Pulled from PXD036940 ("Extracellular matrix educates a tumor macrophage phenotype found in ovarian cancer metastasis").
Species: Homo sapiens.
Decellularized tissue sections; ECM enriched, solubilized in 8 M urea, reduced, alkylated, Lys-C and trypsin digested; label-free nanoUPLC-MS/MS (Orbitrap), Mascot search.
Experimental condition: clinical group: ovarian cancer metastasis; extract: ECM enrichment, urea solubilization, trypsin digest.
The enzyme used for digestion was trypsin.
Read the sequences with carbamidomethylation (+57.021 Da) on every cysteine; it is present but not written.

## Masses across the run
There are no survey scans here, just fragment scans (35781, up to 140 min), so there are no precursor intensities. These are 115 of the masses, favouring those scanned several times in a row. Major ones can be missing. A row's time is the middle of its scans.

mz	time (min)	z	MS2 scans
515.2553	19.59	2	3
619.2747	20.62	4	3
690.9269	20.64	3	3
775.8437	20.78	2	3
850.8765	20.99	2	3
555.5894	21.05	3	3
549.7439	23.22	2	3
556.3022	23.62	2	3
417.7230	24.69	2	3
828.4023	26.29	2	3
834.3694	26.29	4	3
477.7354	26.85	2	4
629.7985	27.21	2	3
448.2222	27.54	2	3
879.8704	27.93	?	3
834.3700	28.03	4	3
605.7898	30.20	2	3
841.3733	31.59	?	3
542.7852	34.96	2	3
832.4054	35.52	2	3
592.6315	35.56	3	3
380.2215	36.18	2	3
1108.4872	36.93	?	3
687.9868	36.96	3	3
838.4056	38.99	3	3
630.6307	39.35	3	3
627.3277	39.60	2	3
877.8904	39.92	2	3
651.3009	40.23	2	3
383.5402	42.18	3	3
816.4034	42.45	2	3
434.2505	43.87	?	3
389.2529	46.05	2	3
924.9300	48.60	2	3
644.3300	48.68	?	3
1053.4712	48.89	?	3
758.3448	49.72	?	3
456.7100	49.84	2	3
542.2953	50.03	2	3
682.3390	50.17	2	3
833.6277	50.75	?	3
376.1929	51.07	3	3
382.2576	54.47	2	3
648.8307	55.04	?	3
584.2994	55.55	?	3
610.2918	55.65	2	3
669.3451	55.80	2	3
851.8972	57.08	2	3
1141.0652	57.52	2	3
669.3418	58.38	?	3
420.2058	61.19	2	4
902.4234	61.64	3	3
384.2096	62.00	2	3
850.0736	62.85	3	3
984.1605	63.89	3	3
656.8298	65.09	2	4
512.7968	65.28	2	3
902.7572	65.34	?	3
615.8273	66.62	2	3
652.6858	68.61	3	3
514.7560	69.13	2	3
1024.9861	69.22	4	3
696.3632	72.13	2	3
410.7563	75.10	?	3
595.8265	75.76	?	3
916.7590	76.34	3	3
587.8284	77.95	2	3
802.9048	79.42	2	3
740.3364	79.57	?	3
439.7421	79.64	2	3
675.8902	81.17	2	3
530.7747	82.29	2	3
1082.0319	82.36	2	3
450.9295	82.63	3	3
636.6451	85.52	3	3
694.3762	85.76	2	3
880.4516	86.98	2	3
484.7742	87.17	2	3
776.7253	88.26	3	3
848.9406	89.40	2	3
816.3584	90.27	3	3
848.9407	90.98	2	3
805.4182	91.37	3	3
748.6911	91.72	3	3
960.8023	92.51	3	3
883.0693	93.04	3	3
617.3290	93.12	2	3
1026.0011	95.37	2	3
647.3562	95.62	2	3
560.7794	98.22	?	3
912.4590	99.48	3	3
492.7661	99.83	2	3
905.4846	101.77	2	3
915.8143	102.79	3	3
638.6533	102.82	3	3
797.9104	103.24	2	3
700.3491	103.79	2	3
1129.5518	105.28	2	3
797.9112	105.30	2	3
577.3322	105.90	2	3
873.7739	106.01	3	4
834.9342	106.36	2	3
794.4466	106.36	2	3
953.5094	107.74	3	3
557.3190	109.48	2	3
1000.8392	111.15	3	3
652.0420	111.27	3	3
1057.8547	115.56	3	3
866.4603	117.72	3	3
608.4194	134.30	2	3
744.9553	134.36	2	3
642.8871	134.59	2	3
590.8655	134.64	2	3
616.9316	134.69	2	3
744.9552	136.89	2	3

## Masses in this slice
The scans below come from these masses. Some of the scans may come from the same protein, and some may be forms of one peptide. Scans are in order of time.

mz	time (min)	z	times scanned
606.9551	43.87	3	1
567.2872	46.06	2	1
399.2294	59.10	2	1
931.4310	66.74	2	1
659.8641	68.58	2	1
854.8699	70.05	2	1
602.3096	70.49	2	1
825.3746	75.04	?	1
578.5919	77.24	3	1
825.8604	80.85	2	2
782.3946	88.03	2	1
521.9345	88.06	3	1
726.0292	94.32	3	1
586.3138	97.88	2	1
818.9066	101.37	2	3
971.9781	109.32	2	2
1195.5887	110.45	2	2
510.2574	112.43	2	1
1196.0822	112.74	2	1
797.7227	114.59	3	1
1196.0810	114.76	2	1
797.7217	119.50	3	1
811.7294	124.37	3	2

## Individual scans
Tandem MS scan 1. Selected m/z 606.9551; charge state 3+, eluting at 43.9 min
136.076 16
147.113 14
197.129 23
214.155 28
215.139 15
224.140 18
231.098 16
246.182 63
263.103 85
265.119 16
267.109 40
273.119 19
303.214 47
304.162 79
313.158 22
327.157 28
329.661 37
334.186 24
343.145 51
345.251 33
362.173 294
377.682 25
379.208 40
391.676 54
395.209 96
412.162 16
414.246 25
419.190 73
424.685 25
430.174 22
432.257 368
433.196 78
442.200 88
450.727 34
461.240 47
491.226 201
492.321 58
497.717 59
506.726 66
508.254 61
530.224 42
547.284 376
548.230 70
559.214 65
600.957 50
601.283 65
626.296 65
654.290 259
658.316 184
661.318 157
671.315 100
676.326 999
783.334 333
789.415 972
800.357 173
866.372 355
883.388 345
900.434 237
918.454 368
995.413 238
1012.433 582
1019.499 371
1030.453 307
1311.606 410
Leading candidate: QLHEYETELEDERK
ID confidence: near certain
Other contenders: none close
Protein: Myosin-11 (MYH11, P35749)
Interpreted peaks:
y1	147.113
y2	303.214
y3	432.257
y4	547.284
y5	676.326
y6	789.415
y6^2+	395.209
y7	918.454
y8	1019.499
y10	1311.606
b3	379.208
b4	508.254
b5	671.315
b6	800.357
b8	1030.453
y3-H2O	414.246
y5-H2O	658.316
y5-H2O^2+	329.661
y7-H2O^2+	450.727
b2-H2O	224.140
b4-NH3	491.226
b5-NH3	654.290
b5-H2O^2+	327.157
b6-NH3	783.334
b6-H2O^2+	391.676
b7-H2O	883.388
b7-H2O^2+	442.200
b8-H2O	1012.433
b8-H2O^2+	506.726
a2	214.155
prec-H2O^3+	600.957
prec-NH3^3+	601.283
int ET	231.098
int HE	267.109
int HEY-H2O	412.162
int HEY	430.174
int EDER	530.224
int HEYE	559.214
imm(Y)	136.076

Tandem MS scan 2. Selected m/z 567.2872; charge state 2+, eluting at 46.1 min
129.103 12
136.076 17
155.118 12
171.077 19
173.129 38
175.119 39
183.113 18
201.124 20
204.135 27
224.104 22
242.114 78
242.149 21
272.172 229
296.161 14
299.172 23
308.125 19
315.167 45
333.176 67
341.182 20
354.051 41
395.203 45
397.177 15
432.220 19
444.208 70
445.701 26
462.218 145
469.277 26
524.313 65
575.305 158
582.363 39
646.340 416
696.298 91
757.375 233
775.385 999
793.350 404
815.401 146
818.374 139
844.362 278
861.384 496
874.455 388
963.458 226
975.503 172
Leading candidate: ASTVEALEEGK
ID confidence: near certain
Other contenders: none close
Protein: Myosin-11 (MYH11, P35749)
Interpreted peaks:
y2	204.135
y3	333.176
y4	462.218
y5	575.305
y6	646.340
y7	775.385
y8	874.455
y9	975.503
y1-H2O	129.103
y3-H2O	315.167
y4-H2O	444.208
y7-H2O	757.375
b3-H2O	242.114
b4-H2O	341.182
int TV-CO	173.129
int TV-H2O	183.113
int TV	201.124

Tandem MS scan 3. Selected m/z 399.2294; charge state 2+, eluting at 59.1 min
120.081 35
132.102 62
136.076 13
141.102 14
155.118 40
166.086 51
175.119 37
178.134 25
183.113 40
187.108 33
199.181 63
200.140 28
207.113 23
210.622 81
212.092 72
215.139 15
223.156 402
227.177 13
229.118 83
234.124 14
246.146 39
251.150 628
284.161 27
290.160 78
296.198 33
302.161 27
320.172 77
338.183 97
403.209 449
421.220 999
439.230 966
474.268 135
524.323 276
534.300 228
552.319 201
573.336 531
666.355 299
Leading candidate: HISTLNI
ID confidence: near certain
Other contenders: none close
Protein: Myosin-11 (MYH11, P35749)
Interpreted peaks:
y1	132.102
y2	246.146
b2	251.150
b3	338.183
b4	439.230
b5	552.319
b6	666.355
y2-NH3	229.118
b3-H2O	320.172
b4-H2O	421.220
b5-H2O	534.300
a2	223.156
a5	524.323
int TL	215.139

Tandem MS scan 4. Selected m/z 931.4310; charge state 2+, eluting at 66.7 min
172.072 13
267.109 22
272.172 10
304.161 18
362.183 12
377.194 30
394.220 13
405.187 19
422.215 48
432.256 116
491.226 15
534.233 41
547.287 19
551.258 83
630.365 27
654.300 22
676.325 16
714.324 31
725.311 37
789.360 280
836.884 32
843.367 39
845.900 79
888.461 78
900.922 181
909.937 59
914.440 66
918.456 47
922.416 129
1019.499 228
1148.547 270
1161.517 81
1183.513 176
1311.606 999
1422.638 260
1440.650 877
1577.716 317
Relative to scan 1, this peptide measures about 43.00 Da heavier. Shared peaks include that scan's y3, y4, y5, y7, y8 and y10. Shifted by that mass: that scan's b3 to 422.215, b4 to 551.258, b5 to 714.324, b6 to 843.367.
Leading candidate: [Carbamyl]-QLHEYETELEDERK
ID confidence: likely
Other contenders: none close
Protein: Myosin-11 (MYH11, P35749), if the peptide is right
Interpreted peaks:
y3	432.256
y4	547.287
y5	676.325
y7	918.456
y8	1019.499
y9	1148.547
y10	1311.606
y11	1440.650
y12	1577.716
y12^2+	789.360
y13^2+	845.900
b1	172.072
b3	422.215
b4	551.258
b5	714.324
b6	843.367
y11-H2O	1422.638
b3-NH3	405.187
b4-NH3	534.233
a3	394.220
prec-H2O^2+	922.416
int HE	267.109

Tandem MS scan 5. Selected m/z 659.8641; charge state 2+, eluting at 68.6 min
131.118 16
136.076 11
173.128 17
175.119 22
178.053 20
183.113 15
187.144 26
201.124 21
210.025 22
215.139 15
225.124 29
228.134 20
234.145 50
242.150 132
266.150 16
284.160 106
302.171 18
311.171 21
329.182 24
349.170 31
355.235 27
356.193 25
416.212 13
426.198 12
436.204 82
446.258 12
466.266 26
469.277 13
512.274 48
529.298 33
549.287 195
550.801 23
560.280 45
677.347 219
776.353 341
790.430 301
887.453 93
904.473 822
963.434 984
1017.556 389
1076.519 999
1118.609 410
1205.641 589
Leading candidate: ISTLNIQLSDSK
ID confidence: near certain
Other contenders: none close
Protein: Myosin-11 (MYH11, P35749)
Interpreted peaks:
y2	234.145
y3	349.170
y4	436.204
y5	549.287
y6	677.347
y7	790.430
y8	904.473
y9	1017.556
y10	1118.609
y11	1205.641
b2	201.124
b3	302.171
b5	529.298
y8-NH3	887.453
y10-H2O^2+	550.801
b2-H2O	183.113
b3-H2O	284.160
b5-NH3	512.274
a2	173.128
int TL-CO	187.144
int TL	215.139
int LN	228.134
int IQ	242.150
int TLN-H2O	311.171
int TLN	329.182
int IQL	355.235
int NIQ	356.193
int STLN	416.212
int LNIQ	469.277

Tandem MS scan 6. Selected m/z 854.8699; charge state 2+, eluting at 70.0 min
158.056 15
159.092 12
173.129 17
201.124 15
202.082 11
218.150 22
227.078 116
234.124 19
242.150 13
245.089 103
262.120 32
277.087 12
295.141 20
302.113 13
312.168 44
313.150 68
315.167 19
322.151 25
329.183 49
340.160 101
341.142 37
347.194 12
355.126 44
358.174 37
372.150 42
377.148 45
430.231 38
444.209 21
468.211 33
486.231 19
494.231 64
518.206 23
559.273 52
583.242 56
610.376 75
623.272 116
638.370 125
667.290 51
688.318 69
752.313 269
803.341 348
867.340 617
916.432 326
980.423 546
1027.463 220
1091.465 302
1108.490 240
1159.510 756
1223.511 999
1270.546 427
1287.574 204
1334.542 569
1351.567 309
Leading candidate: [Carbamyl]-NSLQDQLDEEM[Oxidation]EAK
ID confidence: very likely
Other contenders: none close
Protein: Myosin-11 (MYH11, P35749)
Interpreted peaks:
y2	218.150
y3	347.194
y4	494.231
y5	623.272
y6	752.313
y7	867.340
y8	980.423
y9	1108.490
y10	1223.511
y11	1351.567
b1	158.056
b2	245.089
b3	358.174
b4	486.231
y2-NH3	201.124
y3-H2O	329.183
y4-CH4SO	430.231
y5-CH4SO	559.273
y6-CH4SO	688.318
y7-CH4SO	803.341
y8-CH4SO	916.432
y9-NH3	1091.465
y10-CH4SO	1159.510
y11-CH4SO	1287.574
y11-NH3	1334.542
y11-H2O^2+	667.290
b2-H2O	227.078
b3-H2O	340.160
b3-NH3	341.142
b5-H2O	583.242
int LQ	242.150
int EM[Oxidation]	277.087
int QDQ	372.150
int SLQD	444.209

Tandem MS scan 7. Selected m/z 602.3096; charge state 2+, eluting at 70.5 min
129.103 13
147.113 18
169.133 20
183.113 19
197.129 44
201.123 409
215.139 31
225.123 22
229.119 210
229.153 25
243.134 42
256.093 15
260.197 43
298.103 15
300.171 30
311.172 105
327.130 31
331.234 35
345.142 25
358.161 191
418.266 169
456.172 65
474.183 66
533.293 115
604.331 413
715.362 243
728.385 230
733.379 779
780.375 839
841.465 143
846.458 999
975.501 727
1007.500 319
Leading candidate: DLELQ[Deamidated]ADSAIK
ID confidence: near certain
Other contenders: none close
Protein: Myosin-11 (MYH11, P35749)
Interpreted peaks:
y1	147.113
y2	260.197
y3	331.234
y4	418.266
y5	533.293
y6	604.331
y7	733.379
y8	846.458
y9	975.501
b2	229.119
b3	358.161
y1-H2O	129.103
y7-H2O	715.362
a2	201.123
int LE-CO	215.139
int LE-H2O	225.123
int LE	243.134
int ADSA	345.142

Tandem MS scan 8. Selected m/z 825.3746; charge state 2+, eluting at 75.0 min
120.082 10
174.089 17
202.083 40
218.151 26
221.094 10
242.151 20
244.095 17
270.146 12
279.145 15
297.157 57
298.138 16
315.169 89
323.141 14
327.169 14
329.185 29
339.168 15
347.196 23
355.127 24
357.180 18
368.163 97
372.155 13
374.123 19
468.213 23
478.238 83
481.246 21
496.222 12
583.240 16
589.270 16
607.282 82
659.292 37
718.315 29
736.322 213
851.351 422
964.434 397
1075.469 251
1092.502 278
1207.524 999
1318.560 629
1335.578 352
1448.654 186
Leading candidate: NSLQDQLDEEMEAK
ID confidence: very likely
Other contenders: none close
Protein: Myosin-11 (MYH11, P35749)
Interpreted peaks:
y2	218.151
y3	347.196
y4	478.238
y5	607.282
y6	736.322
y7	851.351
y8	964.434
y9	1092.502
y10	1207.524
y11	1335.578
y12	1448.654
b2	202.083
b3	315.169
y3-H2O	329.185
y5-H2O	589.270
y6-H2O	718.315
y9-NH3	1075.469
y11-NH3	1318.560
y11-H2O^2+	659.292
b3-H2O	297.157
b3-NH3	298.138
a2	174.089
int LQ	242.151
int QD	244.095
int LQD	357.180
int QDQ	372.155
int DEE	374.123

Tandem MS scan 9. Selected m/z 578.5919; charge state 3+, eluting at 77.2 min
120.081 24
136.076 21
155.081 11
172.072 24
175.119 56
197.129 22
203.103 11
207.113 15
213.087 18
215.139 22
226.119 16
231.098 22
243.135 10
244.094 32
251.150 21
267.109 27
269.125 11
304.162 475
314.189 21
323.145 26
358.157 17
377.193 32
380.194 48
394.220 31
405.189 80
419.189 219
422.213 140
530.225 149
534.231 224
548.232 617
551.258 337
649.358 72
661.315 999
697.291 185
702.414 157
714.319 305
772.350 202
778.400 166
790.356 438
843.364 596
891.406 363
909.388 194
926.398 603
Leading candidate: [Carbamyl]-QLHEYETELEDER
ID confidence: very likely
Other contenders: none close
Protein: Myosin-11 (MYH11, P35749)
Interpreted peaks:
y1	175.119
y2	304.162
y3	419.189
y4	548.232
y5	661.315
y6	790.356
y7	891.406
b1	172.072
b3	422.213
b4	551.258
b5	714.319
b6	843.364
y4-H2O	530.225
y6-H2O	772.350
b3-NH3	405.189
b4-NH3	534.231
b5-NH3	697.291
b7-H2O	926.398
a3	394.220
int ET-CO	203.103
int ET-H2O	213.087
int EL-CO	215.139
int ET	231.098
int EL	243.135
int LH	251.150
int HE	267.109
int LHE	380.194
imm(Y)	136.076

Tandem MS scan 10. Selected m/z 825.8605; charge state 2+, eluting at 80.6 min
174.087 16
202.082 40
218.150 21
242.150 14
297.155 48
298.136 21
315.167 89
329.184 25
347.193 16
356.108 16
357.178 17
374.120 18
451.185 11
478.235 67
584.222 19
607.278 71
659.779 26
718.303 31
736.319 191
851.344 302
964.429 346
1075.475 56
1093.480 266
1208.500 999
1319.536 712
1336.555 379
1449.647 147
Against scan 8, this peptide measures about 0.97 Da heavier. The peaks in common include scan 8's b3, y2, y3, y4, y5, y6, y7 and y8. Moved by the same mass: scan 8's y9 to 1093.480, y10 to 1208.500, y11 to 1336.555, y12 to 1449.647.
Leading candidate: NSLQDQ[Deamidated]LDEEMEAK
ID confidence: near certain
Other contenders: none close
Protein: Myosin-11 (MYH11, P35749)
Interpreted peaks:
y2	218.150
y3	347.193
y4	478.235
y5	607.278
y6	736.319
y7	851.344
y8	964.429
y9	1093.480
y10	1208.500
y11	1336.555
y12	1449.647
b2	202.082
b3	315.167
y3-H2O	329.184
y6-H2O	718.303
y11-NH3	1319.536
y11-H2O^2+	659.779
b3-H2O	297.155
b3-NH3	298.136
a2	174.087
int LQ	242.150
int DEE-H2O	356.108
int LQD	357.178
int DEE	374.120

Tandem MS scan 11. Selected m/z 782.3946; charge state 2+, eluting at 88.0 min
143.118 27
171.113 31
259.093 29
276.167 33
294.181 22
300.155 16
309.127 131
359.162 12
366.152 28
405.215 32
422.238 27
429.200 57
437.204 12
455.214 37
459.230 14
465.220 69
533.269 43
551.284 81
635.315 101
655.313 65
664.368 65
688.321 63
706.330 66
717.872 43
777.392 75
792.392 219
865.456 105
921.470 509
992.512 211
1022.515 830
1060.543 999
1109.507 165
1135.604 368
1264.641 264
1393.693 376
Leading candidate: AVEELTEQLEQFK
ID confidence: near certain
Other contenders: none close
Protein: Myosin-11 (MYH11, P35749)
Interpreted peaks:
y2	294.181
y3	422.238
y4	551.284
y5	664.368
y7	921.470
y8	1022.515
y9	1135.604
y10	1264.641
y11	1393.693
b2	171.113
b3	300.155
b4	429.200
y3-NH3	405.215
y4-H2O	533.269
a2	143.118
int EE	259.093

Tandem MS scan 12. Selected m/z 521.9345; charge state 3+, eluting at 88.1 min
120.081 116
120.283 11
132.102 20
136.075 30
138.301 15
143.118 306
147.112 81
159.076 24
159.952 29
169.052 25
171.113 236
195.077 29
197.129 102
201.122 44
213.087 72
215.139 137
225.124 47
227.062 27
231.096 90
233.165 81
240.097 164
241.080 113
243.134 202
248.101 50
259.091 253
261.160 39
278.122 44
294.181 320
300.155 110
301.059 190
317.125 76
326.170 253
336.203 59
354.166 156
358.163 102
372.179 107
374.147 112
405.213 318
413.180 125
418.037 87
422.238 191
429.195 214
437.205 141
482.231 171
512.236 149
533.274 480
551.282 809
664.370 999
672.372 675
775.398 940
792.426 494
The same neutral mass as scan 11, at another charge and at about the same time. Shared peaks include that scan's b2, b3, b4, y2, y3, y4 and y5.
Leading candidate: AVEELTEQLEQFK
ID confidence: near certain
Other contenders: none close
Protein: Myosin-11 (MYH11, P35749)
Interpreted peaks:
y1	147.112
y2	294.181
y3	422.238
y4	551.282
y5	664.370
y6	792.426
b2	171.113
b3	300.155
b4	429.195
y3-NH3	405.213
y4-H2O	533.274
y6-NH3	775.398
a2	143.118
int LT-H2O	197.129
int TE-H2O	213.087
int LT	215.139
int EL-H2O	225.124
int TE	231.096
int EE-H2O	241.080
int EL	243.134
int EE	259.091
int EEL-H2O	354.166
int VEE	358.163
int EEL	372.179
imm(F)	120.081

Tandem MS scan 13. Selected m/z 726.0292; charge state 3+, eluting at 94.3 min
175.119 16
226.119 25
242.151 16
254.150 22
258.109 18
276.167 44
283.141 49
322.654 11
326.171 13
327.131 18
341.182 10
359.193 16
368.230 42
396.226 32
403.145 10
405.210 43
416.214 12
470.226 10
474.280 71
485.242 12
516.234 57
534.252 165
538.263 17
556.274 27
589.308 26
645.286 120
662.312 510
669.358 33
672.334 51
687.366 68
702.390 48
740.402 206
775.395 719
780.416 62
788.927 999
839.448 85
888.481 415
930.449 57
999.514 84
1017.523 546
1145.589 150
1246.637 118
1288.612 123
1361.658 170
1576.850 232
Leading candidate: ASLSSQLQDTQELLQEETR
ID confidence: near certain
Other contenders: none close
Protein: Myosin-11 (MYH11, P35749)
Interpreted peaks:
y1	175.119
y2	276.167
y3	405.210
y4	534.252
y5	662.312
y6	775.395
y7	888.481
y8	1017.523
y9	1145.589
y10	1246.637
y11	1361.658
b4	359.193
b7	687.366
b9	930.449
b12	1288.612
y5-NH3	645.286
y5-H2O^2+	322.654
y8-H2O	999.514
y11-H2O^2+	672.334
b3-H2O	254.150
b4-H2O	341.182
b6-H2O	556.274
b7-H2O	669.358
int QL	242.151
int QE	258.109
int LSSQ	416.214

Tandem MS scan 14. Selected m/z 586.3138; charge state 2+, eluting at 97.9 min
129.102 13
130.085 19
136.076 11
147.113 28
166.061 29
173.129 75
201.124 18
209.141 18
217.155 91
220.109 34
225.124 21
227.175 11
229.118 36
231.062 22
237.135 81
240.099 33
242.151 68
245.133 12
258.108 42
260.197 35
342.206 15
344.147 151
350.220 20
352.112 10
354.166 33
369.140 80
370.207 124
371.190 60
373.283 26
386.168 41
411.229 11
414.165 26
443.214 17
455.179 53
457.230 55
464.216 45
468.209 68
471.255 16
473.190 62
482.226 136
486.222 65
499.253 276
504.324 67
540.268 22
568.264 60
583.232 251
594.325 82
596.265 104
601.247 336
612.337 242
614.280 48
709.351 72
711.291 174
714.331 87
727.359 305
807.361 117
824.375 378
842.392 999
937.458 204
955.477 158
Leading candidate: LQQELDDLVV
ID confidence: near certain
Other contenders: none close
Protein: Myosin-11 (MYH11, P35749)
Interpreted peaks:
y2	217.155
b2	242.151
b3	370.207
b4	499.253
b5	612.337
b6	727.359
b7	842.392
b8	955.477
b2-NH3	225.124
b4-NH3	482.226
b5-H2O	594.325
b6-H2O	709.351
b7-H2O	824.375
b8-H2O	937.458
a4	471.255
int LD-CO	201.124
int LD	229.118
int DD	231.062
int QE-H2O	240.099
int QE	258.108
int LDD	344.147
int QQE	386.168
int DDLV	443.214
int LDDL	457.230
int ELDD	473.190
int QELD	486.222

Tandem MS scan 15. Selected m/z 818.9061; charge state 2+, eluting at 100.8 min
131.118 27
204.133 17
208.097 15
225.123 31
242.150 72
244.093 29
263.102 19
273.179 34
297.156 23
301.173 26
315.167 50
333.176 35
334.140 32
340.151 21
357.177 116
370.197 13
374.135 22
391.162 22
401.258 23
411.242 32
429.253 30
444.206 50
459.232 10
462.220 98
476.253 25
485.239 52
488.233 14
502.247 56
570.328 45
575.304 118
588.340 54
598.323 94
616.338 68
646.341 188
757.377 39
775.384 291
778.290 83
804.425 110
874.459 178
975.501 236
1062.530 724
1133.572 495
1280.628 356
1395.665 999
Relative to scan 2, the neutral mass is about 503.24 Da heavier. Shared peaks include scan 2's y2, y3, y4, y5, y6, y7, y8 and y9.
Leading candidate: LQDFASTVEALEEGK
ID confidence: near certain
Other contenders: none close
Protein: Myosin-11 (MYH11, P35749)
Interpreted peaks:
y2	204.133
y3	333.176
y4	462.220
y5	575.304
y6	646.341
y7	775.384
y8	874.459
y9	975.501
y11	1133.572
y12	1280.628
y13	1395.665
b2	242.150
b3	357.177
y3-H2O	315.167
y4-H2O	444.206
y7-H2O	757.377
b2-NH3	225.123
b3-NH3	340.151
int QD	244.093
int DF	263.102
int DFA	334.140
int QDF	391.162

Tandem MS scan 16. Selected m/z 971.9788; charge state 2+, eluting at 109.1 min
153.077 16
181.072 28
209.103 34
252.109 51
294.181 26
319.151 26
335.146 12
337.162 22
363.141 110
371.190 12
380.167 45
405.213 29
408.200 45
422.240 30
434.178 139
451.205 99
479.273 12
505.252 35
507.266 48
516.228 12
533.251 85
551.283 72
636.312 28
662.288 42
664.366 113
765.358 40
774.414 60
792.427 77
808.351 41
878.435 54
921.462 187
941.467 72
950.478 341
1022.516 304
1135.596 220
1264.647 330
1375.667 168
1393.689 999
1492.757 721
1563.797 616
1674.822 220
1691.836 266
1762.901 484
Relative to scan 12, this peptide measures about 379.16 Da heavier. The peaks in common include scan 12's y2, y3, y4, y5 and y6. Shifted by that mass: that scan's b4 to 808.351 (b7 here).
Leading candidate: [Carbamyl]-HAQAVEELTEQLEQFK
ID confidence: very likely
Other contenders: none close
Protein: Myosin-11 (MYH11, P35749)
Interpreted peaks:
y2	294.181
y3	422.240
y4	551.283
y5	664.366
y6	792.427
y7	921.462
y8	1022.516
y9	1135.596
y10	1264.647
y11	1393.689
y12	1492.757
y13	1563.797
y14	1691.836
y15	1762.901
b1	181.072
b2	252.109
b3	380.167
b4	451.205
b7	808.351
y3-NH3	405.213
y6-H2O	774.414
y14-NH3	1674.822
b3-NH3	363.141
b4-NH3	434.178
b5-NH3	533.251
b6-NH3	662.288
b12-NH3	1375.667
a1	153.077
int EQL	371.190

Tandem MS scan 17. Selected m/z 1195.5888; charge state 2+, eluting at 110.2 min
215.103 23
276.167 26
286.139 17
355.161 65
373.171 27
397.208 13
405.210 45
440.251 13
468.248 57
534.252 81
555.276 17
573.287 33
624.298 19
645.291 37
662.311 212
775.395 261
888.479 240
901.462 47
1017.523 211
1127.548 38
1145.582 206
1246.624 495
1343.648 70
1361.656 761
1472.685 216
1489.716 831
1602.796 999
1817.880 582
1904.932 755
Relative to scan 13, the neutral mass is about 214.10 Da heavier. Recurring here: scan 13's y4, y5, y6, y7, y8, y9, y10 and y11. Moved by the same mass: scan 13's b4 to 573.287 (b6 here), b7 to 901.462 (b9 here).
Leading candidate: DVASLSSQLQDTQELLQEETR
ID confidence: near certain
Other contenders: none close
Protein: Myosin-11 (MYH11, P35749)
Interpreted peaks:
y2	276.167
y3	405.210
y4	534.252
y5	662.311
y6	775.395
y7	888.479
y8	1017.523
y9	1145.582
y10	1246.624
y11	1361.656
y12	1489.716
y13	1602.796
y15	1817.880
y16	1904.932
b2	215.103
b3	286.139
b4	373.171
b6	573.287
b9	901.462
y5-NH3	645.291
y11-H2O	1343.648
y12-NH3	1472.685
b4-H2O	355.161
b5-H2O	468.248
b6-H2O	555.276

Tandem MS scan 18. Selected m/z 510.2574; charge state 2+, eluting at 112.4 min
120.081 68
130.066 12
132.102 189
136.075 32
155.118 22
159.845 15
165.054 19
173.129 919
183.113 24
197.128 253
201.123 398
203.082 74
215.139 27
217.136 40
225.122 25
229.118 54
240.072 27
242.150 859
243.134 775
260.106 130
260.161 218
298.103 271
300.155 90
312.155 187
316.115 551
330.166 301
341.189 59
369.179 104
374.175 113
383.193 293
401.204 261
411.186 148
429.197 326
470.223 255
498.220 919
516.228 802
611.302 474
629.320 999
Leading candidate: SLEADLMQL
ID confidence: near certain
Other contenders: none close
Protein: Myosin-11 (MYH11, P35749)
Interpreted peaks:
y1	132.102
y2	260.161
b2	201.123
b3	330.166
b4	401.204
b5	516.228
b6	629.320
y2-H2O	242.150
y2-NH3	243.134
y3-NH3	374.175
b2-H2O	183.113
b3-H2O	312.155
b4-H2O	383.193
b5-H2O	498.220
b6-H2O	611.302
a2	173.129
int DL	229.118
int MQ	260.106
int EAD-H2O	298.103
int ADL	300.155
int EAD	316.115
int LEAD	429.197

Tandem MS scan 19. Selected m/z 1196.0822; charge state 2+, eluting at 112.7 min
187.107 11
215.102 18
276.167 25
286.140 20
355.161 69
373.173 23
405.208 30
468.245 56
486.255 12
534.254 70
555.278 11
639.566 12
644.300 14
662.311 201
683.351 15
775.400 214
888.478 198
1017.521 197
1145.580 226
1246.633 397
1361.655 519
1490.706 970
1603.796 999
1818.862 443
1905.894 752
Against scan 17, this peptide measures about 0.99 Da heavier. Shared peaks include scan 17's y4, y5, y6, y7, y8, y9, y10 and y11. Shifted by that mass: that scan's y12 to 1490.706, y13 to 1603.796, y15 to 1818.862, y16 to 1905.894.
Leading candidate: DVASLSSQLQ[Deamidated]DTQELLQEETR
ID confidence: near certain
Other contenders: none close
Protein: Myosin-11 (MYH11, P35749)
Interpreted peaks:
y2	276.167
y3	405.208
y4	534.254
y5	662.311
y6	775.400
y7	888.478
y8	1017.521
y9	1145.580
y10	1246.633
y11	1361.655
y12	1490.706
y13	1603.796
y15	1818.862
y16	1905.894
b2	215.102
b3	286.140
b4	373.173
b5	486.255
y5-H2O	644.300
b4-H2O	355.161
b5-H2O	468.245
b6-H2O	555.278
a2	187.107

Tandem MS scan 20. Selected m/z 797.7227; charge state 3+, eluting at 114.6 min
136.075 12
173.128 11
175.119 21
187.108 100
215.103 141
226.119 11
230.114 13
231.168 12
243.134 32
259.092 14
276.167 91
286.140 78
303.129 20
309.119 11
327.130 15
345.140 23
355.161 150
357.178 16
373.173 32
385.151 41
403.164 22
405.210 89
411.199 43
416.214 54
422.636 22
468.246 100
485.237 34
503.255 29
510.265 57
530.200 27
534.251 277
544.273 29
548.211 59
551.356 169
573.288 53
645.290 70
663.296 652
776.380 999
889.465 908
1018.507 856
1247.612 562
The same neutral mass as scan 19, at another charge, but 2 min later. A modification may sit on another residue here, which would move the fragments between the two sites. Shared peaks include scan 19's b2, b3, b4, y2, y3 and y4.
Leading candidate: DVASLSSQLQDTQELLQ[Deamidated]EETR
ID confidence: near certain
Other contenders: none close
Protein: Myosin-11 (MYH11, P35749)
Interpreted peaks:
y1	175.119
y2	276.167
y3	405.210
y4	534.251
y5	663.296
y6	776.380
y7	889.465
y8	1018.507
y10	1247.612
b2	215.103
b3	286.140
b4	373.173
b6	573.288
y5-H2O	645.290
b4-H2O	355.161
b5-H2O	468.246
a2	187.108
int TQ	230.114
int EL	243.134
int Q[Deamidated]E	259.092
int SSQ	303.129
int QDT-H2O	327.130
int QDT	345.140
int LQD	357.178
int LSSQ	416.214
int QLQD	485.237

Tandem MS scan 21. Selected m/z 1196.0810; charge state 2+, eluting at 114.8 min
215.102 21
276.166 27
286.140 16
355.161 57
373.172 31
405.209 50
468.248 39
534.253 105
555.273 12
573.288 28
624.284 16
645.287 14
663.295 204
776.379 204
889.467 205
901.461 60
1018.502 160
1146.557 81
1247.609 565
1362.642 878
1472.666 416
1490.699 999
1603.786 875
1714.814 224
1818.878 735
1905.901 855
The same neutral mass as scan 20, at another charge and at about the same time. The peaks in common include that scan's y2, y3, y4, y5, y6, y7, y8 and y10.
Leading candidate: DVASLSSQLQDTQELLQ[Deamidated]EETR
ID confidence: near certain
Other contenders: none close
Protein: Myosin-11 (MYH11, P35749)
Interpreted peaks:
y2	276.166
y3	405.209
y4	534.253
y5	663.295
y6	776.379
y7	889.467
y8	1018.502
y9	1146.557
y10	1247.609
y11	1362.642
y12	1490.699
y13	1603.786
y15	1818.878
y16	1905.901
b2	215.102
b3	286.140
b4	373.172
b6	573.288
b9	901.461
y5-H2O	645.287
y14-NH3	1714.814
b4-H2O	355.161
b5-H2O	468.248
b6-H2O	555.273

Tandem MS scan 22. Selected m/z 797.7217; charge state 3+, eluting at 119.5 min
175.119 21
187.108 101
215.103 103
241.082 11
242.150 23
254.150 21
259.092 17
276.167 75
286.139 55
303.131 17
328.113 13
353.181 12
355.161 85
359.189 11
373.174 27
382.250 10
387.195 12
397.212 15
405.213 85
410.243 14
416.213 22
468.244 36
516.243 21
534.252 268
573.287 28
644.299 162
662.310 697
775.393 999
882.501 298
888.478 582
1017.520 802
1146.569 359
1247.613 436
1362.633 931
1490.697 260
Same precursor as scan 20, but 5 min later. A modification may sit on another residue here, which would move the fragments between the two sites. Recurring here: scan 20's b3, b4, b6, y1, y2, y3, y4 and y10.
Leading candidate: DVASLSSQLQDTQ[Deamidated]ELLQEETR
ID confidence: near certain
Other contenders: none close
Protein: Myosin-11 (MYH11, P35749)
Interpreted peaks:
y1	175.119
y2	276.167
y3	405.213
y4	534.252
y5	662.310
y6	775.393
y7	888.478
y8	1017.520
y9	1146.569
y10	1247.613
y11	1362.633
y12	1490.697
b2	215.103
b3	286.139
b4	373.174
b6	573.287
y3-H2O	387.195
y4-H2O	516.243
y5-H2O	644.299
b4-H2O	355.161
b5-H2O	468.244
a2	187.108
int Q[Deamidated]E-H2O	241.082
int QL	242.150
int Q[Deamidated]E	259.092
int SSQ	303.131
int ASLS	359.189
int LSSQ	416.213

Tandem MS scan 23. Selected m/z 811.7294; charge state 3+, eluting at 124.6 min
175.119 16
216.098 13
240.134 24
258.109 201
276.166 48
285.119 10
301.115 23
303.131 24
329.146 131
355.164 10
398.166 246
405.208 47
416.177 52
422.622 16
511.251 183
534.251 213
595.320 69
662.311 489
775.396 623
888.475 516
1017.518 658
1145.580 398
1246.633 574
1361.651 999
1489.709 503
Against scan 17, the neutral mass is about 43.00 Da heavier. The peaks in common include scan 17's y5, y6, y7, y8, y9, y10, y11 and y12. Shifted by that mass: scan 17's b2 to 258.109, b3 to 329.146, b4 to 416.177.
Leading candidate: [Carbamyl]-DVASLSSQLQDTQELLQEETR
ID confidence: likely
Other contenders: none close
Protein: Myosin-11 (MYH11, P35749), if the peptide is right
Interpreted peaks:
y1	175.119
y2	276.166
y3	405.208
y4	534.251
y5	662.311
y6	775.396
y7	888.475
y8	1017.518
y9	1145.580
y10	1246.633
y11	1361.651
y12	1489.709
b2	258.109
b3	329.146
b4	416.177
b4-H2O	398.166
b5-H2O	511.251
int SQ	216.098
int SSQ-H2O	285.119
int SSQ	303.131

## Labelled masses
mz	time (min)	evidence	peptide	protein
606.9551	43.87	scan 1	QLHEYETELEDERK	MYH11
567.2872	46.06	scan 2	ASTVEALEEGK	MYH11
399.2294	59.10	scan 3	HISTLNI	MYH11
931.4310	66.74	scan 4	[Carbamyl]-QLHEYETELEDERK (uncertain)	MYH11, if the peptide is right
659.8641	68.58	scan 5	ISTLNIQLSDSK	MYH11
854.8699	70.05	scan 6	[Carbamyl]-NSLQDQLDEEM[Oxidation]EAK	MYH11
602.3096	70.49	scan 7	DLELQ[Deamidated]ADSAIK	MYH11
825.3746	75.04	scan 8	NSLQDQLDEEMEAK	MYH11
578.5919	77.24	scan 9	[Carbamyl]-QLHEYETELEDER	MYH11
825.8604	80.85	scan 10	NSLQDQ[Deamidated]LDEEMEAK	MYH11
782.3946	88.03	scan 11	AVEELTEQLEQFK	MYH11
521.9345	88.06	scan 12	AVEELTEQLEQFK	MYH11
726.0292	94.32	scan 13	ASLSSQLQDTQELLQEETR	MYH11
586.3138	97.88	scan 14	LQQELDDLVV	MYH11
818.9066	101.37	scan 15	LQDFASTVEALEEGK	MYH11
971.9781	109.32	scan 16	[Carbamyl]-HAQAVEELTEQLEQFK	MYH11
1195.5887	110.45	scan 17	DVASLSSQLQDTQELLQEETR	MYH11
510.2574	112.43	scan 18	SLEADLMQL	MYH11
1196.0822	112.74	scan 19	DVASLSSQLQ[Deamidated]DTQELLQEETR	MYH11
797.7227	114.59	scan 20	DVASLSSQLQDTQELLQ[Deamidated]EETR	MYH11
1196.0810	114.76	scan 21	DVASLSSQLQDTQELLQ[Deamidated]EETR	MYH11
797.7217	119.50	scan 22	DVASLSSQLQDTQ[Deamidated]ELLQEETR	MYH11
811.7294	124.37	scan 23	[Carbamyl]-DVASLSSQLQDTQELLQEETR (uncertain)	MYH11, if the peptide is right

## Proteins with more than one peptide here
- Scans 1, 2, 3, 5, 6, 7, 8, 9, 10, 11, 12, 13, 14, 15, 16, 17, 18, 19, 20, 21 and 22: 14 peptides of Myosin-11 (MYH11, P35749). These scans cover residues 1201-1216, 1309-1329, 1346-1359, 1365-1377, 1380-1394, 1425-1434, 1597-1610, 1628-1638 and 1684-1692 of its 1972 residues. Scans 4 and 23 may belong here too.